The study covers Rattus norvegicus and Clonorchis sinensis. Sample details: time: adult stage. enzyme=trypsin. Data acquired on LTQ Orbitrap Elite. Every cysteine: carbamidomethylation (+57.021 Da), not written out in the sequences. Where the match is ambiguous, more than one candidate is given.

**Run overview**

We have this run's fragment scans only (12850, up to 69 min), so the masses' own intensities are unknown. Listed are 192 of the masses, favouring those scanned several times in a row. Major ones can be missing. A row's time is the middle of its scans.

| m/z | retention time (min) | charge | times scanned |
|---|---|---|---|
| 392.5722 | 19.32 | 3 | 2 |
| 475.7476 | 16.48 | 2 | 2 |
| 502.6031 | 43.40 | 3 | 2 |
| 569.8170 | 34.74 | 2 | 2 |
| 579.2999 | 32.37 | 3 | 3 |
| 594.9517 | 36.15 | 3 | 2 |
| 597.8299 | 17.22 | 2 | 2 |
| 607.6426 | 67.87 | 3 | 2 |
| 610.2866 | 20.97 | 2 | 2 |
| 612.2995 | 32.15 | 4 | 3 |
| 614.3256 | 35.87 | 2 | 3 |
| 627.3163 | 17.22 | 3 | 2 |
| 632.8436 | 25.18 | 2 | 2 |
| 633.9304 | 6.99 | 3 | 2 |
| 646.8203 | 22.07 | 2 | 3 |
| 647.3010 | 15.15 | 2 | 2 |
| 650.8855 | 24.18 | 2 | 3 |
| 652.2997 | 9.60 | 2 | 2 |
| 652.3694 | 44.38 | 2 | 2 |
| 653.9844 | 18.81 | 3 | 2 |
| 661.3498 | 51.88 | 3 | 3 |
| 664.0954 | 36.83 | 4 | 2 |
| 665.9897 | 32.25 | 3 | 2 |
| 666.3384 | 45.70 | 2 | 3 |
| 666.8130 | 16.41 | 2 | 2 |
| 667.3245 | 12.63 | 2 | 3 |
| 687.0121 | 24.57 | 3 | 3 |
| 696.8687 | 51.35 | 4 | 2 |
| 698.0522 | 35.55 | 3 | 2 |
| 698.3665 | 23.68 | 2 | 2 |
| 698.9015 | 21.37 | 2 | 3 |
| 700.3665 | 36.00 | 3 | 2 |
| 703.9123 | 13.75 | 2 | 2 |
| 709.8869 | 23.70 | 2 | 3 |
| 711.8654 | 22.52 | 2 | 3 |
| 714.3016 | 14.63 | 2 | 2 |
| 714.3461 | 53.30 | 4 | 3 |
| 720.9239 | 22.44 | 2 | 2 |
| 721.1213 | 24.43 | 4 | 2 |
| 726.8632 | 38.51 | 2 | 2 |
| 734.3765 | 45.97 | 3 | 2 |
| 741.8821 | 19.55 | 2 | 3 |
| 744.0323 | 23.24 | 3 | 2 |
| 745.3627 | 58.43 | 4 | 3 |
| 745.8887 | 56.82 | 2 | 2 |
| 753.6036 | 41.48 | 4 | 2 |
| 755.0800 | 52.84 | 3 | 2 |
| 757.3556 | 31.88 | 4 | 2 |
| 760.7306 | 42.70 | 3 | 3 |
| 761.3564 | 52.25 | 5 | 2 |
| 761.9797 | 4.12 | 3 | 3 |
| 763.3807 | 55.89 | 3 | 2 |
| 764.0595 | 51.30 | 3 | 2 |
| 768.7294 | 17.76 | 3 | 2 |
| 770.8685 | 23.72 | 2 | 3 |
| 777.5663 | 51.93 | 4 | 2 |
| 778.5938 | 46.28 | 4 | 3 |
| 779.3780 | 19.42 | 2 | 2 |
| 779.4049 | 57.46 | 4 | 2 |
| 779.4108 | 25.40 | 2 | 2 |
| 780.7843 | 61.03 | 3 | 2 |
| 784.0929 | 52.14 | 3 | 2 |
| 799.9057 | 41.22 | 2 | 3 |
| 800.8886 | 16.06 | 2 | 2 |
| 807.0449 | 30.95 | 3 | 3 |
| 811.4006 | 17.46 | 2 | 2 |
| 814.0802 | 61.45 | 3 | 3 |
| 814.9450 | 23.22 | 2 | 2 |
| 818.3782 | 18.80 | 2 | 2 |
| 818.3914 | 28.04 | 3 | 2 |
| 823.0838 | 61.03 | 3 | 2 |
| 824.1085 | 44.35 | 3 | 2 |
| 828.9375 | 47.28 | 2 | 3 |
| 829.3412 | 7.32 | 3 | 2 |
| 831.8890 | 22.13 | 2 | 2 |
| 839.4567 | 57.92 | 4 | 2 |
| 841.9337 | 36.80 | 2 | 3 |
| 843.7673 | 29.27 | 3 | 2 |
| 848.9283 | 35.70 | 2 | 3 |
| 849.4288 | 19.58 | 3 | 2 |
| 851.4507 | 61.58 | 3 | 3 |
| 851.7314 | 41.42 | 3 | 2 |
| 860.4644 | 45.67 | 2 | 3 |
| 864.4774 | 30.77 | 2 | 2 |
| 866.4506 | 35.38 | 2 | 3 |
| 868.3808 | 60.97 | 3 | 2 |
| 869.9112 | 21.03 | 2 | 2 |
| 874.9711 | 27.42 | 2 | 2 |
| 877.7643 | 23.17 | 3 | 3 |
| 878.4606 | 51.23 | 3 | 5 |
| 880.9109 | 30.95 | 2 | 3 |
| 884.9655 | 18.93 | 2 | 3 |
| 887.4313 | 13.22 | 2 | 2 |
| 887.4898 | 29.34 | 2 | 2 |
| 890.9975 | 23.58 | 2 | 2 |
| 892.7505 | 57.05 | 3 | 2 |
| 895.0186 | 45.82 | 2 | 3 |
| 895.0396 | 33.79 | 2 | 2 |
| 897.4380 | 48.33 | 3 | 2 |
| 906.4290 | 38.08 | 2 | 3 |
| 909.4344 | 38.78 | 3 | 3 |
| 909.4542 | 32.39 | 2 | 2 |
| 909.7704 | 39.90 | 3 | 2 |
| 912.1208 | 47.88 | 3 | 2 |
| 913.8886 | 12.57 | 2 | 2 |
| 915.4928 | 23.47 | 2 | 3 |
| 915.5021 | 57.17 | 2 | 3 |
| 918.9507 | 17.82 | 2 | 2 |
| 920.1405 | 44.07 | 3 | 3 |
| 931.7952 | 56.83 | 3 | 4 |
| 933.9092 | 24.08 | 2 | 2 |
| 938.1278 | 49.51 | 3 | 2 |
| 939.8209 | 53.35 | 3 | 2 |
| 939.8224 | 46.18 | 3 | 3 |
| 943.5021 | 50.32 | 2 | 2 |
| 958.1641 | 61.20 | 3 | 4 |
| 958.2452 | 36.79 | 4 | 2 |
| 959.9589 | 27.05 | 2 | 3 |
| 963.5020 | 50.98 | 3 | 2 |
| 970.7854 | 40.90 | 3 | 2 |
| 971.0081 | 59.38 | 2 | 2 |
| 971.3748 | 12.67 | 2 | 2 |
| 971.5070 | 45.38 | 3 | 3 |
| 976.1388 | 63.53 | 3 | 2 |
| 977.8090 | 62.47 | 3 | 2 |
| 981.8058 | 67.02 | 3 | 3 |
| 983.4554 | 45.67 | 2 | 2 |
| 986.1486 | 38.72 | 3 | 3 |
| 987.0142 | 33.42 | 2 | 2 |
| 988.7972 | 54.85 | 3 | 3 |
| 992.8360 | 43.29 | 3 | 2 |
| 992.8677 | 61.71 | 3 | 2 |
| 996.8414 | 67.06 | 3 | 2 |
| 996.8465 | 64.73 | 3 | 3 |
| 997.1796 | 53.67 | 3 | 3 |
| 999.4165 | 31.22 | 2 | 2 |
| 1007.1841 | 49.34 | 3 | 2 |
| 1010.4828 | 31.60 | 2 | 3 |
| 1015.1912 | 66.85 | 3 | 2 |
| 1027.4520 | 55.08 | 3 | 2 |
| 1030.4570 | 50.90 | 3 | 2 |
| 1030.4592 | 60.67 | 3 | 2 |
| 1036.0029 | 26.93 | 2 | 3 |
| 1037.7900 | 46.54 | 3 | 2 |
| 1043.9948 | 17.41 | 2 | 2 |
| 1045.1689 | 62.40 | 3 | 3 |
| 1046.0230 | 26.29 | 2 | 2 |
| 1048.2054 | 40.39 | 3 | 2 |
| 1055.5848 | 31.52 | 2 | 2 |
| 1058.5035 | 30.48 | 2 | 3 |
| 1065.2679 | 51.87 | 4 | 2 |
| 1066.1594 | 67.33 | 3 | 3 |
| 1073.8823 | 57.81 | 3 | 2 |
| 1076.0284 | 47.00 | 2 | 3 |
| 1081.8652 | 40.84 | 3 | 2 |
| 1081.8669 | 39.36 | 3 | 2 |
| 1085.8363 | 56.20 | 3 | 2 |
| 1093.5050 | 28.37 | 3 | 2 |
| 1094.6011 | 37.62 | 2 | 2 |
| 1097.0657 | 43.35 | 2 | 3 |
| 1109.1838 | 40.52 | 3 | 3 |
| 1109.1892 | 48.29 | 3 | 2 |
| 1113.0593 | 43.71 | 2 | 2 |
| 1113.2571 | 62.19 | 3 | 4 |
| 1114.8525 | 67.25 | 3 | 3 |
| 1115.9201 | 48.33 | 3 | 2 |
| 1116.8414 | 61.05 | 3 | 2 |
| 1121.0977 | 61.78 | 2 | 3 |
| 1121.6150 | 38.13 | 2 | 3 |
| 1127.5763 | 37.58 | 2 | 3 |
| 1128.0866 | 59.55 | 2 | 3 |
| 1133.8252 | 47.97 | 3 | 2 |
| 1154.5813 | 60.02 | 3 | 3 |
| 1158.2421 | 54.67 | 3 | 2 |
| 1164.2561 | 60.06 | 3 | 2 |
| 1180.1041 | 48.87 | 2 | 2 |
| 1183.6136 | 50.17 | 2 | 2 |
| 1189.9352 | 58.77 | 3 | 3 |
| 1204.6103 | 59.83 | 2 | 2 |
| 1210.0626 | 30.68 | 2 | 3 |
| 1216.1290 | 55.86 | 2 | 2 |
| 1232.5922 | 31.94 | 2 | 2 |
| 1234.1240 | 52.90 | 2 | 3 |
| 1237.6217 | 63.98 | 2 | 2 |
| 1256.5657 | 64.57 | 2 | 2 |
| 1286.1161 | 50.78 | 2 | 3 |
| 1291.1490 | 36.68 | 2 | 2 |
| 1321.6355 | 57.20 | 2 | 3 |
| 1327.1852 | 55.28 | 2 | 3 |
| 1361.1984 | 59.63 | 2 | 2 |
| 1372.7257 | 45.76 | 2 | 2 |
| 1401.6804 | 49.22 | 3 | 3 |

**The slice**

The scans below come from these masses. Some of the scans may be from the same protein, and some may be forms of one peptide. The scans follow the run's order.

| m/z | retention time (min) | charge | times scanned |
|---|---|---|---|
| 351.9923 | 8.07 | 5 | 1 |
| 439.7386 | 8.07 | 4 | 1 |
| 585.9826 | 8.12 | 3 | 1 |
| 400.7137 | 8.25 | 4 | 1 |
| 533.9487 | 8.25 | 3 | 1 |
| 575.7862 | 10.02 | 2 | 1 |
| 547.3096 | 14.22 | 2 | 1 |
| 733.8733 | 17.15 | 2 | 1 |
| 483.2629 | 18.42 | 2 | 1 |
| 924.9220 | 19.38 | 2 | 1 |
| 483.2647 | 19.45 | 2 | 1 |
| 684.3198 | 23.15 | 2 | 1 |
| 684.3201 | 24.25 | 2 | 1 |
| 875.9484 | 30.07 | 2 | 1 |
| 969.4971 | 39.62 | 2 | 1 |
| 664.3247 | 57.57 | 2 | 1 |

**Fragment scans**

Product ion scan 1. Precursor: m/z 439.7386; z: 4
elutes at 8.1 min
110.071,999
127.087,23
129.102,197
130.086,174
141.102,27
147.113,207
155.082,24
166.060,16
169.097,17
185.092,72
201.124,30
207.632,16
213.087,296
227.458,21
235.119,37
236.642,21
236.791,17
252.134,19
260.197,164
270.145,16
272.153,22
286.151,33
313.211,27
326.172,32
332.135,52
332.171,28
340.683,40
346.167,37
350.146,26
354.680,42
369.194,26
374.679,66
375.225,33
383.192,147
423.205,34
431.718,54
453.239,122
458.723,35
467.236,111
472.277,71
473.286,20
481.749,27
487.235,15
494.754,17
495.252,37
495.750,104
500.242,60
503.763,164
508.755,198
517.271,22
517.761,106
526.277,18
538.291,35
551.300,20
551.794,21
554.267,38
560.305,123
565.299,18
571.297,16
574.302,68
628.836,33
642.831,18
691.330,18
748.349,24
Likeliest peptide: RREEHGPATLHPDIK
Est. probability: 99%
Also possible: none
Assigned peaks: 110.071 -> H immonium | 127.087 -> GP-CO internal | 129.102 -> y1-H2O | 130.086 -> y1-NH3 | 141.102 -> PA-CO internal | 147.113 -> y1 | 155.082 -> GP internal | 169.097 -> PA internal | 185.092 -> PD-CO internal | 213.087 -> PD internal | 235.119 -> HP internal | 236.642 -> y4++ | 236.791 -> b5+++ | 252.134 -> PAT-H2O internal | 260.197 -> y2 | 270.145 -> PAT internal | 286.151 -> b4++ | 313.211 -> b2 | 326.172 -> PDI internal | 346.167 -> b5-NH3++ | 350.146 -> HPD internal | 354.680 -> b5++ | 374.679 -> b6-NH3++ | 375.225 -> y3 | 383.192 -> b6++ | 423.205 -> b7-NH3++ | 431.718 -> b7++ | 458.723 -> b8-NH3++ | 467.236 -> b8++ | 472.277 -> y4 | 508.755 -> b9-H2O++ | 517.761 -> b9++ | 554.267 -> b4-NH3 | 565.299 -> b10-H2O++ | 571.297 -> b4 | 574.302 -> b10++ | 642.831 -> b11++ | 691.330 -> b5-NH3 | 748.349 -> b6-NH3

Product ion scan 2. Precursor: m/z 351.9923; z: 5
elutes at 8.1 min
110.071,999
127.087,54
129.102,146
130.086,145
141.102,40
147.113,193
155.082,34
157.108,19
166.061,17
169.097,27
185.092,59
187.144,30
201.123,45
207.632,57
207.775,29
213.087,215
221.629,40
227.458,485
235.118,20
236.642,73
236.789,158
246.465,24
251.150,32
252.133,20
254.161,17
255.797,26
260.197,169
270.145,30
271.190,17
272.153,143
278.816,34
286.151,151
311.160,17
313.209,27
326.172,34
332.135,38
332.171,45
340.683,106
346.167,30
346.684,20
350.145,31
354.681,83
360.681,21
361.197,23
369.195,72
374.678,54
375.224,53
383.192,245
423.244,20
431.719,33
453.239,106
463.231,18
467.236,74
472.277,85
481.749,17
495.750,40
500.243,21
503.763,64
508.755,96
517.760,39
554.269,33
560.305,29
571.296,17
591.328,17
Same neutral mass as scan 1, at another charge and at about the same time. Shared peaks include scan 1's b7++, b8++, b9++, y1, y2, y3, y4 and y4++.
Likeliest peptide: RREEHGPATLHPDIK
Est. probability: 99%
Also possible: none
Assigned peaks: 110.071 -> H immonium | 127.087 -> GP-CO internal | 129.102 -> y1-H2O | 130.086 -> y1-NH3 | 141.102 -> PA-CO internal | 147.113 -> y1 | 155.082 -> GP internal | 157.108 -> b2++ | 169.097 -> PA internal | 185.092 -> PD-CO internal | 213.087 -> PD internal | 221.629 -> b3++ | 235.118 -> HP internal | 236.642 -> y4++ | 236.789 -> b5+++ | 251.150 -> LH internal | 252.133 -> PAT-H2O internal | 255.797 -> b6+++ | 260.197 -> y2 | 270.145 -> PAT internal | 286.151 -> b4++ | 313.209 -> b2 | 326.172 -> PDI internal | 346.167 -> b5-NH3++ | 350.145 -> HPD internal | 354.681 -> b5++ | 374.678 -> b6-NH3++ | 375.224 -> y3 | 383.192 -> b6++ | 431.719 -> b7++ | 463.231 -> LHPD internal | 467.236 -> b8++ | 472.277 -> y4 | 508.755 -> b9-H2O++ | 517.760 -> b9++ | 554.269 -> b4-NH3 | 571.296 -> b4 | 591.328 -> y5-H2O

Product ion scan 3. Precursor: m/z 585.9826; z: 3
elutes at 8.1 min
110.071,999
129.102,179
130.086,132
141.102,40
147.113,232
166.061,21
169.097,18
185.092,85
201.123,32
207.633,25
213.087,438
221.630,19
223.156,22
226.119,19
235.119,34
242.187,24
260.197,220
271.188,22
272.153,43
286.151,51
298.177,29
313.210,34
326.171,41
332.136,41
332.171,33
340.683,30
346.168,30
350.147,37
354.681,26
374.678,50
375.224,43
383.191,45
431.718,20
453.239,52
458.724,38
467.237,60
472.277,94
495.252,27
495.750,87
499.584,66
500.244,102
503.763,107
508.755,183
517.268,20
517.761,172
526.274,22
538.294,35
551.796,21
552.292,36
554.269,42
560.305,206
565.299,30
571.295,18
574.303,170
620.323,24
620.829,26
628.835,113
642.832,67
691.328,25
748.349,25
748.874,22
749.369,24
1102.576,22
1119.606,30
Same neutral mass as scan 1, at another charge and at about the same time. Shared peaks include scan 1's b8++, b9++, b10++, b11++, y1, y2, y3 and y4.
Likeliest peptide: RREEHGPATLHPDIK
Est. probability: 99%
Also possible: none
Assigned peaks: 110.071 -> H immonium | 129.102 -> y1-H2O | 130.086 -> y1-NH3 | 141.102 -> PA-CO internal | 147.113 -> y1 | 169.097 -> PA internal | 185.092 -> PD-CO internal | 213.087 -> PD internal | 221.630 -> b3++ | 226.119 -> GPA internal | 235.119 -> HP internal | 242.187 -> y2-H2O | 260.197 -> y2 | 286.151 -> b4++ | 313.210 -> b2 | 326.171 -> PDI internal | 346.168 -> b5-NH3++ | 350.147 -> HPD internal | 354.681 -> b5++ | 374.678 -> b6-NH3++ | 375.224 -> y3 | 383.191 -> b6++ | 431.718 -> b7++ | 458.724 -> b8-NH3++ | 467.237 -> b8++ | 472.277 -> y4 | 508.755 -> b9-H2O++ | 517.761 -> b9++ | 554.269 -> b4-NH3 | 565.299 -> b10-H2O++ | 571.295 -> b4 | 574.303 -> b10++ | 642.832 -> b11++ | 691.328 -> b5-NH3 | 748.349 -> b6-NH3 | 748.874 -> b13++ | 749.369 -> b13++ isotope

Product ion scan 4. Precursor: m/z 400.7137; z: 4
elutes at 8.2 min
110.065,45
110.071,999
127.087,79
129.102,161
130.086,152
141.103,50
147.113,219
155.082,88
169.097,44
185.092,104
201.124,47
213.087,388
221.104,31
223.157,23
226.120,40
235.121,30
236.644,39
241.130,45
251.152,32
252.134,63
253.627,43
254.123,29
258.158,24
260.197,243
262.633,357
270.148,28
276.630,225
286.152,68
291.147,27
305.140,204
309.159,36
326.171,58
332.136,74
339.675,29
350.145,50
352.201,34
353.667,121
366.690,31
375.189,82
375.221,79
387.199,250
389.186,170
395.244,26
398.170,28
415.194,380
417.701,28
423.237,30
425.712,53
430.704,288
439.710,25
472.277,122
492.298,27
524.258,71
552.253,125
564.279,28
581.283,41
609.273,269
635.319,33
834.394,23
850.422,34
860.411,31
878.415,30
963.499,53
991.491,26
Compared with scan 2, the neutral mass is about 156.10 Da lighter. The peaks in common include that scan's y1, y2, y3, y4 and y4++. Moved by the same mass, divided by the ion's charge: scan 2's b4 to 415.194 (b3 here), b5++ to 276.630 (b4++ here), b6++ to 305.140 (b5++ here), b7++ to 353.667 (b6++ here), b8++ to 389.186 (b7++ here).
Likeliest peptide: REEHGPATLHPDIK
Est. probability: 99%
Also possible: none
Assigned peaks: 110.071 -> H immonium | 127.087 -> GP-CO internal | 129.102 -> y1-H2O | 130.086 -> y1-NH3 | 141.103 -> PA-CO internal | 147.113 -> y1 | 155.082 -> GP internal | 169.097 -> PA internal | 185.092 -> PD-CO internal | 213.087 -> PD internal | 223.157 -> LH-CO internal | 226.120 -> GPA internal | 235.121 -> HP internal | 236.644 -> y4++ | 251.152 -> LH internal | 258.158 -> a2 | 260.197 -> y2 | 276.630 -> b4++ | 286.152 -> b2 | 305.140 -> b5++ | 326.171 -> PDI internal | 350.145 -> HPD internal | 352.201 -> TLH internal | 353.667 -> b6++ | 375.221 -> y3 | 387.199 -> a3 | 389.186 -> b7++ | 398.170 -> b3-NH3 | 415.194 -> b3 | 423.237 -> ATLH internal | 430.704 -> b8-H2O++ | 439.710 -> b8++ | 472.277 -> y4 | 524.258 -> a4 | 552.253 -> b4 | 581.283 -> a5 | 609.273 -> b5 | 850.422 -> a8 | 878.415 -> b8 | 963.499 -> a9 | 991.491 -> b9

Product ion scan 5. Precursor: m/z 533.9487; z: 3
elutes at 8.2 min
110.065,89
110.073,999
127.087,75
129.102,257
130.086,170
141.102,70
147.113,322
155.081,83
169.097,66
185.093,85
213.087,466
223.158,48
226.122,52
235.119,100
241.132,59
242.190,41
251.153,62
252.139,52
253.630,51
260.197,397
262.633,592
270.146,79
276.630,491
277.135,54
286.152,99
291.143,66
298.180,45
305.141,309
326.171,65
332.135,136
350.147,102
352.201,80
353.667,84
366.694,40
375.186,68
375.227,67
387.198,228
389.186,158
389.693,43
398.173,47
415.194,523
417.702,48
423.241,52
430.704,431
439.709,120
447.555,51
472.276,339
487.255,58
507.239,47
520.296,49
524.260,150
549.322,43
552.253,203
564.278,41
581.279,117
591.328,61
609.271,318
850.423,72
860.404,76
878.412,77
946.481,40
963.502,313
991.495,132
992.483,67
The same neutral mass as scan 4, at another charge and at about the same time. Recurring here: that scan's b7++, b8, b8++, b9, y1, y2, y3 and y4.
Likeliest peptide: REEHGPATLHPDIK
Est. probability: 99%
Also possible: none
Assigned peaks: 110.073 -> H immonium | 127.087 -> GP-CO internal | 129.102 -> y1-H2O | 130.086 -> y1-NH3 | 141.102 -> PA-CO internal | 147.113 -> y1 | 155.081 -> GP internal | 169.097 -> PA internal | 185.093 -> PD-CO internal | 213.087 -> PD internal | 235.119 -> HP internal | 260.197 -> y2 | 270.146 -> PAT internal | 276.630 -> b4++ | 286.152 -> b2 | 305.141 -> b5++ | 326.171 -> PDI internal | 350.147 -> HPD internal | 353.667 -> b6++ | 375.227 -> y3 | 387.198 -> a3 | 389.186 -> b7++ | 415.194 -> b3 | 430.704 -> b8-H2O++ | 439.709 -> b8++ | 472.276 -> y4 | 524.260 -> a4 | 552.253 -> b4 | 581.279 -> a5 | 591.328 -> y5-H2O | 609.271 -> b5 | 850.423 -> a8 | 860.404 -> b8-H2O | 878.412 -> b8 | 963.502 -> a9 | 991.495 -> b9

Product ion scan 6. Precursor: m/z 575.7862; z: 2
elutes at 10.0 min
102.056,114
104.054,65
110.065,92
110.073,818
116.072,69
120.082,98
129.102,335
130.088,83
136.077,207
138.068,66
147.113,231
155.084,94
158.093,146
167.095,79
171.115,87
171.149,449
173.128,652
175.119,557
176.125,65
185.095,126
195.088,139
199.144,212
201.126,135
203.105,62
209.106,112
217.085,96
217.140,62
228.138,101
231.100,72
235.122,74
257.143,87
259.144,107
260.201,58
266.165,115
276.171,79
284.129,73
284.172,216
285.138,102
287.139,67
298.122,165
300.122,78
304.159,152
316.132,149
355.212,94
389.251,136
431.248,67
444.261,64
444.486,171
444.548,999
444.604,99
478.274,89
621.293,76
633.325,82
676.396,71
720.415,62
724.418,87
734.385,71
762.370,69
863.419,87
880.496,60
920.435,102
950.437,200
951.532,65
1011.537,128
Likeliest peptide: SISTEEDLTR
Est. probability: 95%
Also possible: none
Assigned peaks: 102.056 -> E immonium | 158.093 -> y1-NH3 | 173.128 -> a2 | 175.119 -> y1 | 176.125 -> y1 isotope | 201.126 -> b2 | 259.144 -> y2-NH3 | 276.171 -> y2 | 389.251 -> y3 | 633.325 -> y5 | 762.370 -> y6 | 863.419 -> y7 | 950.437 -> y8

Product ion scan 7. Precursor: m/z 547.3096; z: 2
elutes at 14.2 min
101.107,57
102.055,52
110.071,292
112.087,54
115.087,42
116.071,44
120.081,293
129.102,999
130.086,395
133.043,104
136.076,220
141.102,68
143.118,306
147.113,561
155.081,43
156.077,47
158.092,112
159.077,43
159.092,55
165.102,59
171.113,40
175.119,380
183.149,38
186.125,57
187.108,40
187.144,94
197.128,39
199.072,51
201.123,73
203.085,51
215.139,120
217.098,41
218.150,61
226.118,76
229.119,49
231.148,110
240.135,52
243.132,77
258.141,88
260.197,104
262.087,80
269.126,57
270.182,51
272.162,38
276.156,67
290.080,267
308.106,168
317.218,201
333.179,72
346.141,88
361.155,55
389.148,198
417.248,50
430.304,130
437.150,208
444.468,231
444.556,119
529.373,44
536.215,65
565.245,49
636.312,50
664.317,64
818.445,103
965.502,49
Likeliest peptide: KFCEVLGLK
Est. probability: 99%
Also possible: none
Assigned peaks: 101.107 -> a1 | 102.055 -> E immonium | 120.081 -> F immonium | 129.102 -> y1-H2O | 130.086 -> y1-NH3 | 133.043 -> C(cam) immonium | 147.113 -> y1 | 260.197 -> y2 | 270.182 -> VLG internal | 317.218 -> y3 | 389.148 -> CEV internal | 430.304 -> y4 | 437.150 -> FCE internal | 529.373 -> y5 | 536.215 -> FCEV internal | 565.245 -> b4 | 664.317 -> b5 | 818.445 -> y7 | 965.502 -> y8

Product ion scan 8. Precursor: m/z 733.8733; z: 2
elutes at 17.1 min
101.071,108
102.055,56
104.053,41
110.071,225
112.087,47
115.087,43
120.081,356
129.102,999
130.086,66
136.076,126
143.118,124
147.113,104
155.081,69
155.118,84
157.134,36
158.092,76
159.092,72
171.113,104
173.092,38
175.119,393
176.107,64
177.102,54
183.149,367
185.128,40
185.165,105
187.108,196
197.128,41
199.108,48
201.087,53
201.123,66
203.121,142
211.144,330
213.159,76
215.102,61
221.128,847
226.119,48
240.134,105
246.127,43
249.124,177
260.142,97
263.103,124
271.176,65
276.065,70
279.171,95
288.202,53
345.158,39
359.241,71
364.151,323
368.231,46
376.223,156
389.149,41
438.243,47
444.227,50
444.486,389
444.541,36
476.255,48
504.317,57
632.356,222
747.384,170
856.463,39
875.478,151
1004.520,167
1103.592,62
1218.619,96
Likeliest peptide: TFDVEKDCIALR
Est. probability: 99%
Also possible: none
Assigned peaks: 102.055 -> E immonium | 112.087 -> R-NH3 immonium | 120.081 -> F immonium | 158.092 -> y1-NH3 | 175.119 -> y1 | 221.128 -> a2 | 249.124 -> b2 | 271.176 -> y2-NH3 | 288.202 -> y2 | 345.158 -> CIA internal | 359.241 -> y3 | 364.151 -> b3 | 389.149 -> DCI internal | 438.243 -> y7++ | 632.356 -> y5 | 747.384 -> y6 | 875.478 -> y7 | 1004.520 -> y8 | 1103.592 -> y9 | 1218.619 -> y10

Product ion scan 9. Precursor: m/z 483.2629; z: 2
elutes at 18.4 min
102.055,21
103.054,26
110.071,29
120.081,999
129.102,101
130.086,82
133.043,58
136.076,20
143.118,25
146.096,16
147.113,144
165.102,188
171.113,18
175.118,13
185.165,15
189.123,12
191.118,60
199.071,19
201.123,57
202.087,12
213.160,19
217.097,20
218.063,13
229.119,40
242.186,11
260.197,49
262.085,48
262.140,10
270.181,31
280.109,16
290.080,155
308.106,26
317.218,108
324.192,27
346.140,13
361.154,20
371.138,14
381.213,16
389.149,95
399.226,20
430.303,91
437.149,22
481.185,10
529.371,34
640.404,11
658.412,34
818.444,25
Against scan 7, the neutral mass is about 128.09 Da lighter. Recurring here: that scan's y1, y2, y3, y4, y5 and y7. Shifted by that mass: that scan's b4 to 437.149 (b3 here).
Likeliest peptide: FCEVLGLK
Est. probability: 99%
Also possible: none
Assigned peaks: 102.055 -> E immonium | 120.081 -> F immonium | 129.102 -> y1-H2O | 130.086 -> y1-NH3 | 133.043 -> C(cam) immonium | 143.118 -> LG-CO internal | 147.113 -> y1 | 171.113 -> LG internal | 185.165 -> VL-CO internal | 201.123 -> EV-CO internal | 213.160 -> VL internal | 229.119 -> EV internal | 242.186 -> y2-H2O | 260.197 -> y2 | 262.085 -> CE-CO internal | 270.181 -> VLG internal | 280.109 -> a2 | 290.080 -> CE internal | 308.106 -> b2 | 317.218 -> y3 | 371.138 -> CEV-H2O internal | 389.149 -> CEV internal | 399.226 -> EVLG internal | 430.303 -> y4 | 437.149 -> b3 | 529.371 -> y5 | 640.404 -> y6-H2O | 658.412 -> y6 | 818.444 -> y7

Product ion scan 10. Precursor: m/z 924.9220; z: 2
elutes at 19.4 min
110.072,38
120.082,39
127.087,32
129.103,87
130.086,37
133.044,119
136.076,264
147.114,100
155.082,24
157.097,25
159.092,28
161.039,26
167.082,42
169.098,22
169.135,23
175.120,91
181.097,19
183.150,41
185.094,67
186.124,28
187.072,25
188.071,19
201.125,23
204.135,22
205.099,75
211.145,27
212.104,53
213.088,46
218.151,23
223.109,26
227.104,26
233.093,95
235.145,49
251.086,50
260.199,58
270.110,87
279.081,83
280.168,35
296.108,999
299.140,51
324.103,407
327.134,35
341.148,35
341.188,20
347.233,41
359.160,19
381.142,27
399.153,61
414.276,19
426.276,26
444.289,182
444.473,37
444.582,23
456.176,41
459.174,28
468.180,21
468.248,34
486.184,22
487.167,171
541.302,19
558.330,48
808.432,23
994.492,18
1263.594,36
Likeliest peptide: CYYVGPDGESYNPSLK
Est. probability: 99%
Also possible: none
Assigned peaks: 127.087 -> GP-CO internal | 129.103 -> y1-H2O | 130.086 -> y1-NH3 | 133.044 -> a1 | 136.076 -> Y immonium | 147.114 -> y1 | 155.082 -> GP internal | 157.097 -> VG internal | 167.082 -> PS-H2O internal | 185.094 -> PS internal | 187.072 -> GE internal | 201.125 -> SL internal | 212.104 -> NP internal | 213.088 -> PD internal | 260.199 -> y2 | 270.110 -> GPD internal | 296.108 -> a2 | 299.140 -> NPS internal | 324.103 -> b2 | 327.134 -> YY internal | 347.233 -> y3 | 399.153 -> PDGE internal | 426.276 -> y4-H2O | 444.289 -> y4 | 459.174 -> a3 | 486.184 -> PDGES internal | 487.167 -> b3 | 541.302 -> y5-NH3 | 558.330 -> y5 | 808.432 -> y7 | 994.492 -> y9 | 1263.594 -> y12

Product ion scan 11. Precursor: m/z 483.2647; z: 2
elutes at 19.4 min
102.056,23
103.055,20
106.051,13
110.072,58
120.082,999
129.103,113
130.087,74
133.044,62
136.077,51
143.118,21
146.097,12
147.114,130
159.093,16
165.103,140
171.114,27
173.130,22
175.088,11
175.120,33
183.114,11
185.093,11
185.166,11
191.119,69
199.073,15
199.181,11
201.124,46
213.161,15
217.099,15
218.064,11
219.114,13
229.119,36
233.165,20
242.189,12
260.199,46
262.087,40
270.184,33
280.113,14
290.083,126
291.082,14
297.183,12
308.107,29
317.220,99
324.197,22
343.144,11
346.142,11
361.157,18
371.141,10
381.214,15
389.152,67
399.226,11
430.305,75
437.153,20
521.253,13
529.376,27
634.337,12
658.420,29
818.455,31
The same precursor as scan 9. Recurring here: scan 9's b3, y1, y2, y3, y4, y5, y6 and y7.
Likeliest peptide: FCEVLGLK
Est. probability: 99%
Also possible: none
Assigned peaks: 102.056 -> E immonium | 120.082 -> F immonium | 129.103 -> y1-H2O | 130.087 -> y1-NH3 | 133.044 -> C(cam) immonium | 143.118 -> LG-CO internal | 147.114 -> y1 | 171.114 -> LG internal | 185.166 -> VL-CO internal | 201.124 -> EV-CO internal | 213.161 -> VL internal | 229.119 -> EV internal | 242.189 -> y2-H2O | 260.199 -> y2 | 262.087 -> CE-CO internal | 270.184 -> VLG internal | 280.113 -> a2 | 290.083 -> CE internal | 308.107 -> b2 | 317.220 -> y3 | 371.141 -> CEV-H2O internal | 389.152 -> CEV internal | 399.226 -> EVLG internal | 430.305 -> y4 | 437.153 -> b3 | 529.376 -> y5 | 658.420 -> y6 | 818.455 -> y7

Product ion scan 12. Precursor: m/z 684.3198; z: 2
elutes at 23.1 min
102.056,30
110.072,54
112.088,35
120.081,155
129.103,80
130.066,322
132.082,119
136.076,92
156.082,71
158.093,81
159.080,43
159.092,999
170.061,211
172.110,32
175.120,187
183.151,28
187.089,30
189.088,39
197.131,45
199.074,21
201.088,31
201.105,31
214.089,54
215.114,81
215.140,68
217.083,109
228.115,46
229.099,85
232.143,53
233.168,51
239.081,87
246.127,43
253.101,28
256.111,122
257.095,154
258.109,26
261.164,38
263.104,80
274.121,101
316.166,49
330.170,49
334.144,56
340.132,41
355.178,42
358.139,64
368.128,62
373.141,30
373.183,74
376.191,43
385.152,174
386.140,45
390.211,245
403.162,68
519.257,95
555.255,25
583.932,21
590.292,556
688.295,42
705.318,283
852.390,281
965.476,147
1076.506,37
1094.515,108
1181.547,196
Likeliest peptide: WSELFDAEGTGR
Est. probability: 99%
Also possible: none
Assigned peaks: 102.056 -> E immonium | 112.088 -> R-NH3 immonium | 120.081 -> F immonium | 158.093 -> y1-NH3 | 159.092 -> W immonium | 175.120 -> y1 | 189.088 -> SE-CO internal | 199.074 -> SE-H2O internal | 201.088 -> AE internal | 215.114 -> y2-NH3 | 217.083 -> SE internal | 232.143 -> y2 | 233.168 -> LF-CO internal | 246.127 -> a2 | 256.111 -> b2-H2O | 258.109 -> AEG internal | 261.164 -> LF internal | 263.104 -> FD internal | 274.121 -> b2 | 316.166 -> y3-NH3 | 330.170 -> SEL internal | 334.144 -> FDA internal | 373.183 -> y4-NH3 | 376.191 -> LFD internal | 385.152 -> b3-H2O | 390.211 -> y4 | 403.162 -> b3 | 519.257 -> y5 | 590.292 -> y6 | 688.295 -> y7-NH3 | 705.318 -> y7 | 852.390 -> y8 | 965.476 -> y9 | 1076.506 -> y10-H2O | 1094.515 -> y10 | 1181.547 -> y11

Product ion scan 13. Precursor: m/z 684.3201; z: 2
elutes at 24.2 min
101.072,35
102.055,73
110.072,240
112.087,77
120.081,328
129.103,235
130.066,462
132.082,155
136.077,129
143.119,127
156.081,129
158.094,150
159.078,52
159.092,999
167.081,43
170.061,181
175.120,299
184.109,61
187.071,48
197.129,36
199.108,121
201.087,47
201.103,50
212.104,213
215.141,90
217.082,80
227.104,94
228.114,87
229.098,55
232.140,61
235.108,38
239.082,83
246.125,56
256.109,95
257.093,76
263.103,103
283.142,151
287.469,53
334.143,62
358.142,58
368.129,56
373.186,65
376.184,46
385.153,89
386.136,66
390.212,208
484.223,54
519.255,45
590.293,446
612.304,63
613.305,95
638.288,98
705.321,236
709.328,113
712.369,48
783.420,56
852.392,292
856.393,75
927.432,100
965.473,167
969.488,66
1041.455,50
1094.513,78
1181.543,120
The same precursor as scan 12. Shared peaks include scan 12's y4, y5, y6, y7, y8, y9, y10 and y11.
Likeliest peptide: WSELFDAEGTGR
Est. probability: 99%
Also possible: none
Assigned peaks: 102.055 -> E immonium | 112.087 -> R-NH3 immonium | 120.081 -> F immonium | 158.094 -> y1-NH3 | 159.078 -> GT internal | 159.092 -> W immonium | 175.120 -> y1 | 187.071 -> DA internal | 201.087 -> AE internal | 217.082 -> SE internal | 232.140 -> y2 | 235.108 -> FD-CO internal | 246.125 -> a2 | 256.109 -> b2-H2O | 263.103 -> FD internal | 334.143 -> FDA internal | 373.186 -> y4-NH3 | 385.153 -> b3-H2O | 390.212 -> y4 | 519.255 -> y5 | 590.293 -> y6 | 705.321 -> y7 | 852.392 -> y8 | 965.473 -> y9 | 1094.513 -> y10 | 1181.543 -> y11

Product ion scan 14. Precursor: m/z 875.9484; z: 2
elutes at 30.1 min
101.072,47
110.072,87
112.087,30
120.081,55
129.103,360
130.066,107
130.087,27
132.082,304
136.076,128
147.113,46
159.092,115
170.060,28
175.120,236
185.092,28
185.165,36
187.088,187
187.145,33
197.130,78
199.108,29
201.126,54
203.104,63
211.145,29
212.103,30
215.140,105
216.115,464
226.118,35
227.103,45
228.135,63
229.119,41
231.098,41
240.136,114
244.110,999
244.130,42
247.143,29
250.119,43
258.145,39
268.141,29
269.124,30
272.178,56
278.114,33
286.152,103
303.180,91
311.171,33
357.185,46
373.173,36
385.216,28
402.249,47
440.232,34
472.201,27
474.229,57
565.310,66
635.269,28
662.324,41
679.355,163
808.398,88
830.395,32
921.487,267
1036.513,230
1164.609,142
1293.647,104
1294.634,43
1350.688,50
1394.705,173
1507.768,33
Likeliest peptide: GWITEKDLENYVQR
Est. probability: 99%
Also possible: none
Assigned peaks: 101.072 -> Q immonium | 112.087 -> R-NH3 immonium | 136.076 -> Y immonium | 159.092 -> W immonium | 175.120 -> y1 | 187.145 -> IT-CO internal | 197.130 -> IT-H2O internal | 201.126 -> DL-CO internal | 203.104 -> TE-CO internal | 215.140 -> IT internal | 216.115 -> a2 | 228.135 -> VQ internal | 229.119 -> DL internal | 231.098 -> TE internal | 240.136 -> EK-H2O internal | 244.110 -> b2 | 244.130 -> KD internal | 250.119 -> NY-CO internal | 258.145 -> EK internal | 278.114 -> NY internal | 286.152 -> y2-NH3 | 303.180 -> y2 | 373.173 -> EKD internal | 385.216 -> y3-NH3 | 402.249 -> y3 | 440.232 -> b4-H2O | 565.310 -> y4 | 662.324 -> y5-NH3 | 679.355 -> y5 | 808.398 -> y6 | 921.487 -> y7 | 1036.513 -> y8 | 1164.609 -> y9 | 1293.647 -> y10 | 1394.705 -> y11 | 1507.768 -> y12

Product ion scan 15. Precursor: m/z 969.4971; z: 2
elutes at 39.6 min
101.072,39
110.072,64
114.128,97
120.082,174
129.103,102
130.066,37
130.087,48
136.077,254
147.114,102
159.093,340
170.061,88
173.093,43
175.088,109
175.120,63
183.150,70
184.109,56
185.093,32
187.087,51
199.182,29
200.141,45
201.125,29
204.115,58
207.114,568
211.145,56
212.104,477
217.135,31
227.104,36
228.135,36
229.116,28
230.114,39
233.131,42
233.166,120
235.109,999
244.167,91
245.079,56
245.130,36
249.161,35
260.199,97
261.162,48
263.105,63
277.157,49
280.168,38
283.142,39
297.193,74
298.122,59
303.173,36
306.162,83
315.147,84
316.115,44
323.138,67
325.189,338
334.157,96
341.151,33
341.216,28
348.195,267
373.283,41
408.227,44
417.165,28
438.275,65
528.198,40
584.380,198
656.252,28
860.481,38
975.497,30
Likeliest peptide: AYLFWQTAEDEPNIIK
Est. probability: 90%
Also possible: none
Assigned peaks: 101.072 -> Q immonium | 120.082 -> F immonium | 129.103 -> y1-H2O | 130.087 -> y1-NH3 | 136.077 -> Y immonium | 147.114 -> y1 | 159.093 -> W immonium | 173.093 -> TA internal | 184.109 -> PN-CO internal | 200.141 -> NI-CO internal | 207.114 -> a2 | 212.104 -> PN internal | 227.104 -> EP internal | 228.135 -> NI internal | 230.114 -> QT internal | 233.166 -> LF-CO internal | 235.109 -> b2 | 245.079 -> ED internal | 249.161 -> YL-CO internal | 260.199 -> y2 | 261.162 -> LF internal | 277.157 -> YL internal | 306.162 -> FW-CO internal | 315.147 -> WQ internal | 316.115 -> AED internal | 325.189 -> PNI internal | 334.157 -> FW internal | 348.195 -> b3 | 373.283 -> y3 | 417.165 -> TAED internal | 438.275 -> PNII internal | 584.380 -> y5

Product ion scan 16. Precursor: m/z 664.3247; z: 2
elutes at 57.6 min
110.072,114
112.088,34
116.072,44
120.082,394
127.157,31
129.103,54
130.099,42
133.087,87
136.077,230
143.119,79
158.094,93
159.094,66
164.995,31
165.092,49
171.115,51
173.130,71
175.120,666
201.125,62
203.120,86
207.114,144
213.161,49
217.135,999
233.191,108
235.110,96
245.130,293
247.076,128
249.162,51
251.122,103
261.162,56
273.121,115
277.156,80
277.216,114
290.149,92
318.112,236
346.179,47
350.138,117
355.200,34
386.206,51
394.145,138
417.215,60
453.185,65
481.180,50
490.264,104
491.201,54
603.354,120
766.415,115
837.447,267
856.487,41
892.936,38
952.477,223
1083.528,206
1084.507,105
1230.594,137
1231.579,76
Likeliest peptide: PFMDAYLSIDR
Est. probability: 99%
Also possible: none
Assigned peaks: 112.088 -> R-NH3 immonium | 120.082 -> F immonium | 136.077 -> Y immonium | 158.094 -> y1-NH3 | 173.130 -> LS-CO internal | 175.120 -> y1 | 201.125 -> LS internal | 207.114 -> AY-CO internal | 217.135 -> a2 | 235.110 -> AY internal | 245.130 -> b2 | 247.076 -> MD internal | 249.162 -> YL-CO internal | 273.121 -> y2-NH3 | 277.156 -> YL internal | 290.149 -> y2 | 318.112 -> MDA internal | 350.138 -> DAY internal | 386.206 -> y3-NH3 | 394.145 -> FMD internal | 481.180 -> MDAY internal | 490.264 -> y4 | 491.201 -> b4 | 603.354 -> y5 | 766.415 -> y6 | 837.447 -> y7 | 952.477 -> y8 | 1083.528 -> y9 | 1230.594 -> y10

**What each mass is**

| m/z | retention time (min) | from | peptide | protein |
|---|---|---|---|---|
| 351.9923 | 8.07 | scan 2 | RREEHGPATLHPDIK | Tegument antigen (H2KQG7) |
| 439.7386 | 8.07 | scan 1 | RREEHGPATLHPDIK | Tegument antigen (H2KQG7) |
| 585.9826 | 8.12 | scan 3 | RREEHGPATLHPDIK | Tegument antigen (H2KQG7) |
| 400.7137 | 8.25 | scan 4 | REEHGPATLHPDIK | Tegument antigen (H2KQG7) |
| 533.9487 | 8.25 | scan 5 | REEHGPATLHPDIK | Tegument antigen (H2KQG7) |
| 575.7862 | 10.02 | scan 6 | SISTEEDLTR | Tegument antigen (H2KQG7) |
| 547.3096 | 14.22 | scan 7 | KFCEVLGLK | Tegument antigen (H2KQG7) |
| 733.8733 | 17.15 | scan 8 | TFDVEKDCIALR | Annexin (G7Y6U9) |
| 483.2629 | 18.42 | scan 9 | FCEVLGLK | Tegument antigen (H2KQG7) |
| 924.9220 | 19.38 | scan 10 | CYYVGPDGESYNPSLK | Annexin (G7Y6U9) |
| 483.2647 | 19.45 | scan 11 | FCEVLGLK | Tegument antigen (H2KQG7) |
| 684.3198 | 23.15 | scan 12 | WSELFDAEGTGR | Tegument antigen (H2KQG7) |
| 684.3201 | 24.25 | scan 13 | WSELFDAEGTGR | Tegument antigen (H2KQG7) |
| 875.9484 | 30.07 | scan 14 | GWITEKDLENYVQR | Tegument antigen (H2KQG7) |
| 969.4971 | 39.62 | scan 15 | AYLFWQTAEDEPNIIK | Tegument antigen (H2KQG7) |
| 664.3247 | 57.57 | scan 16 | PFMDAYLSIDR | Tegument antigen (H2KQG7) |

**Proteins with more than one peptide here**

- Scans 1, 2, 3, 4, 5, 6, 7, 9, 11, 12, 13, 14, 15 and 16: 9 peptides of Tegument antigen (CLF_103889, H2KQG7). These scans cover residues 3-13, 17-30, 41-52, 57-65, 72-86, 110-119 and 165-180 of its 181 residues.
- Scans 8 and 10: 2 peptides of Annexin (CLF_101908, G7Y6U9). These scans cover residues 5-20 and 24-35 of its 349 residues.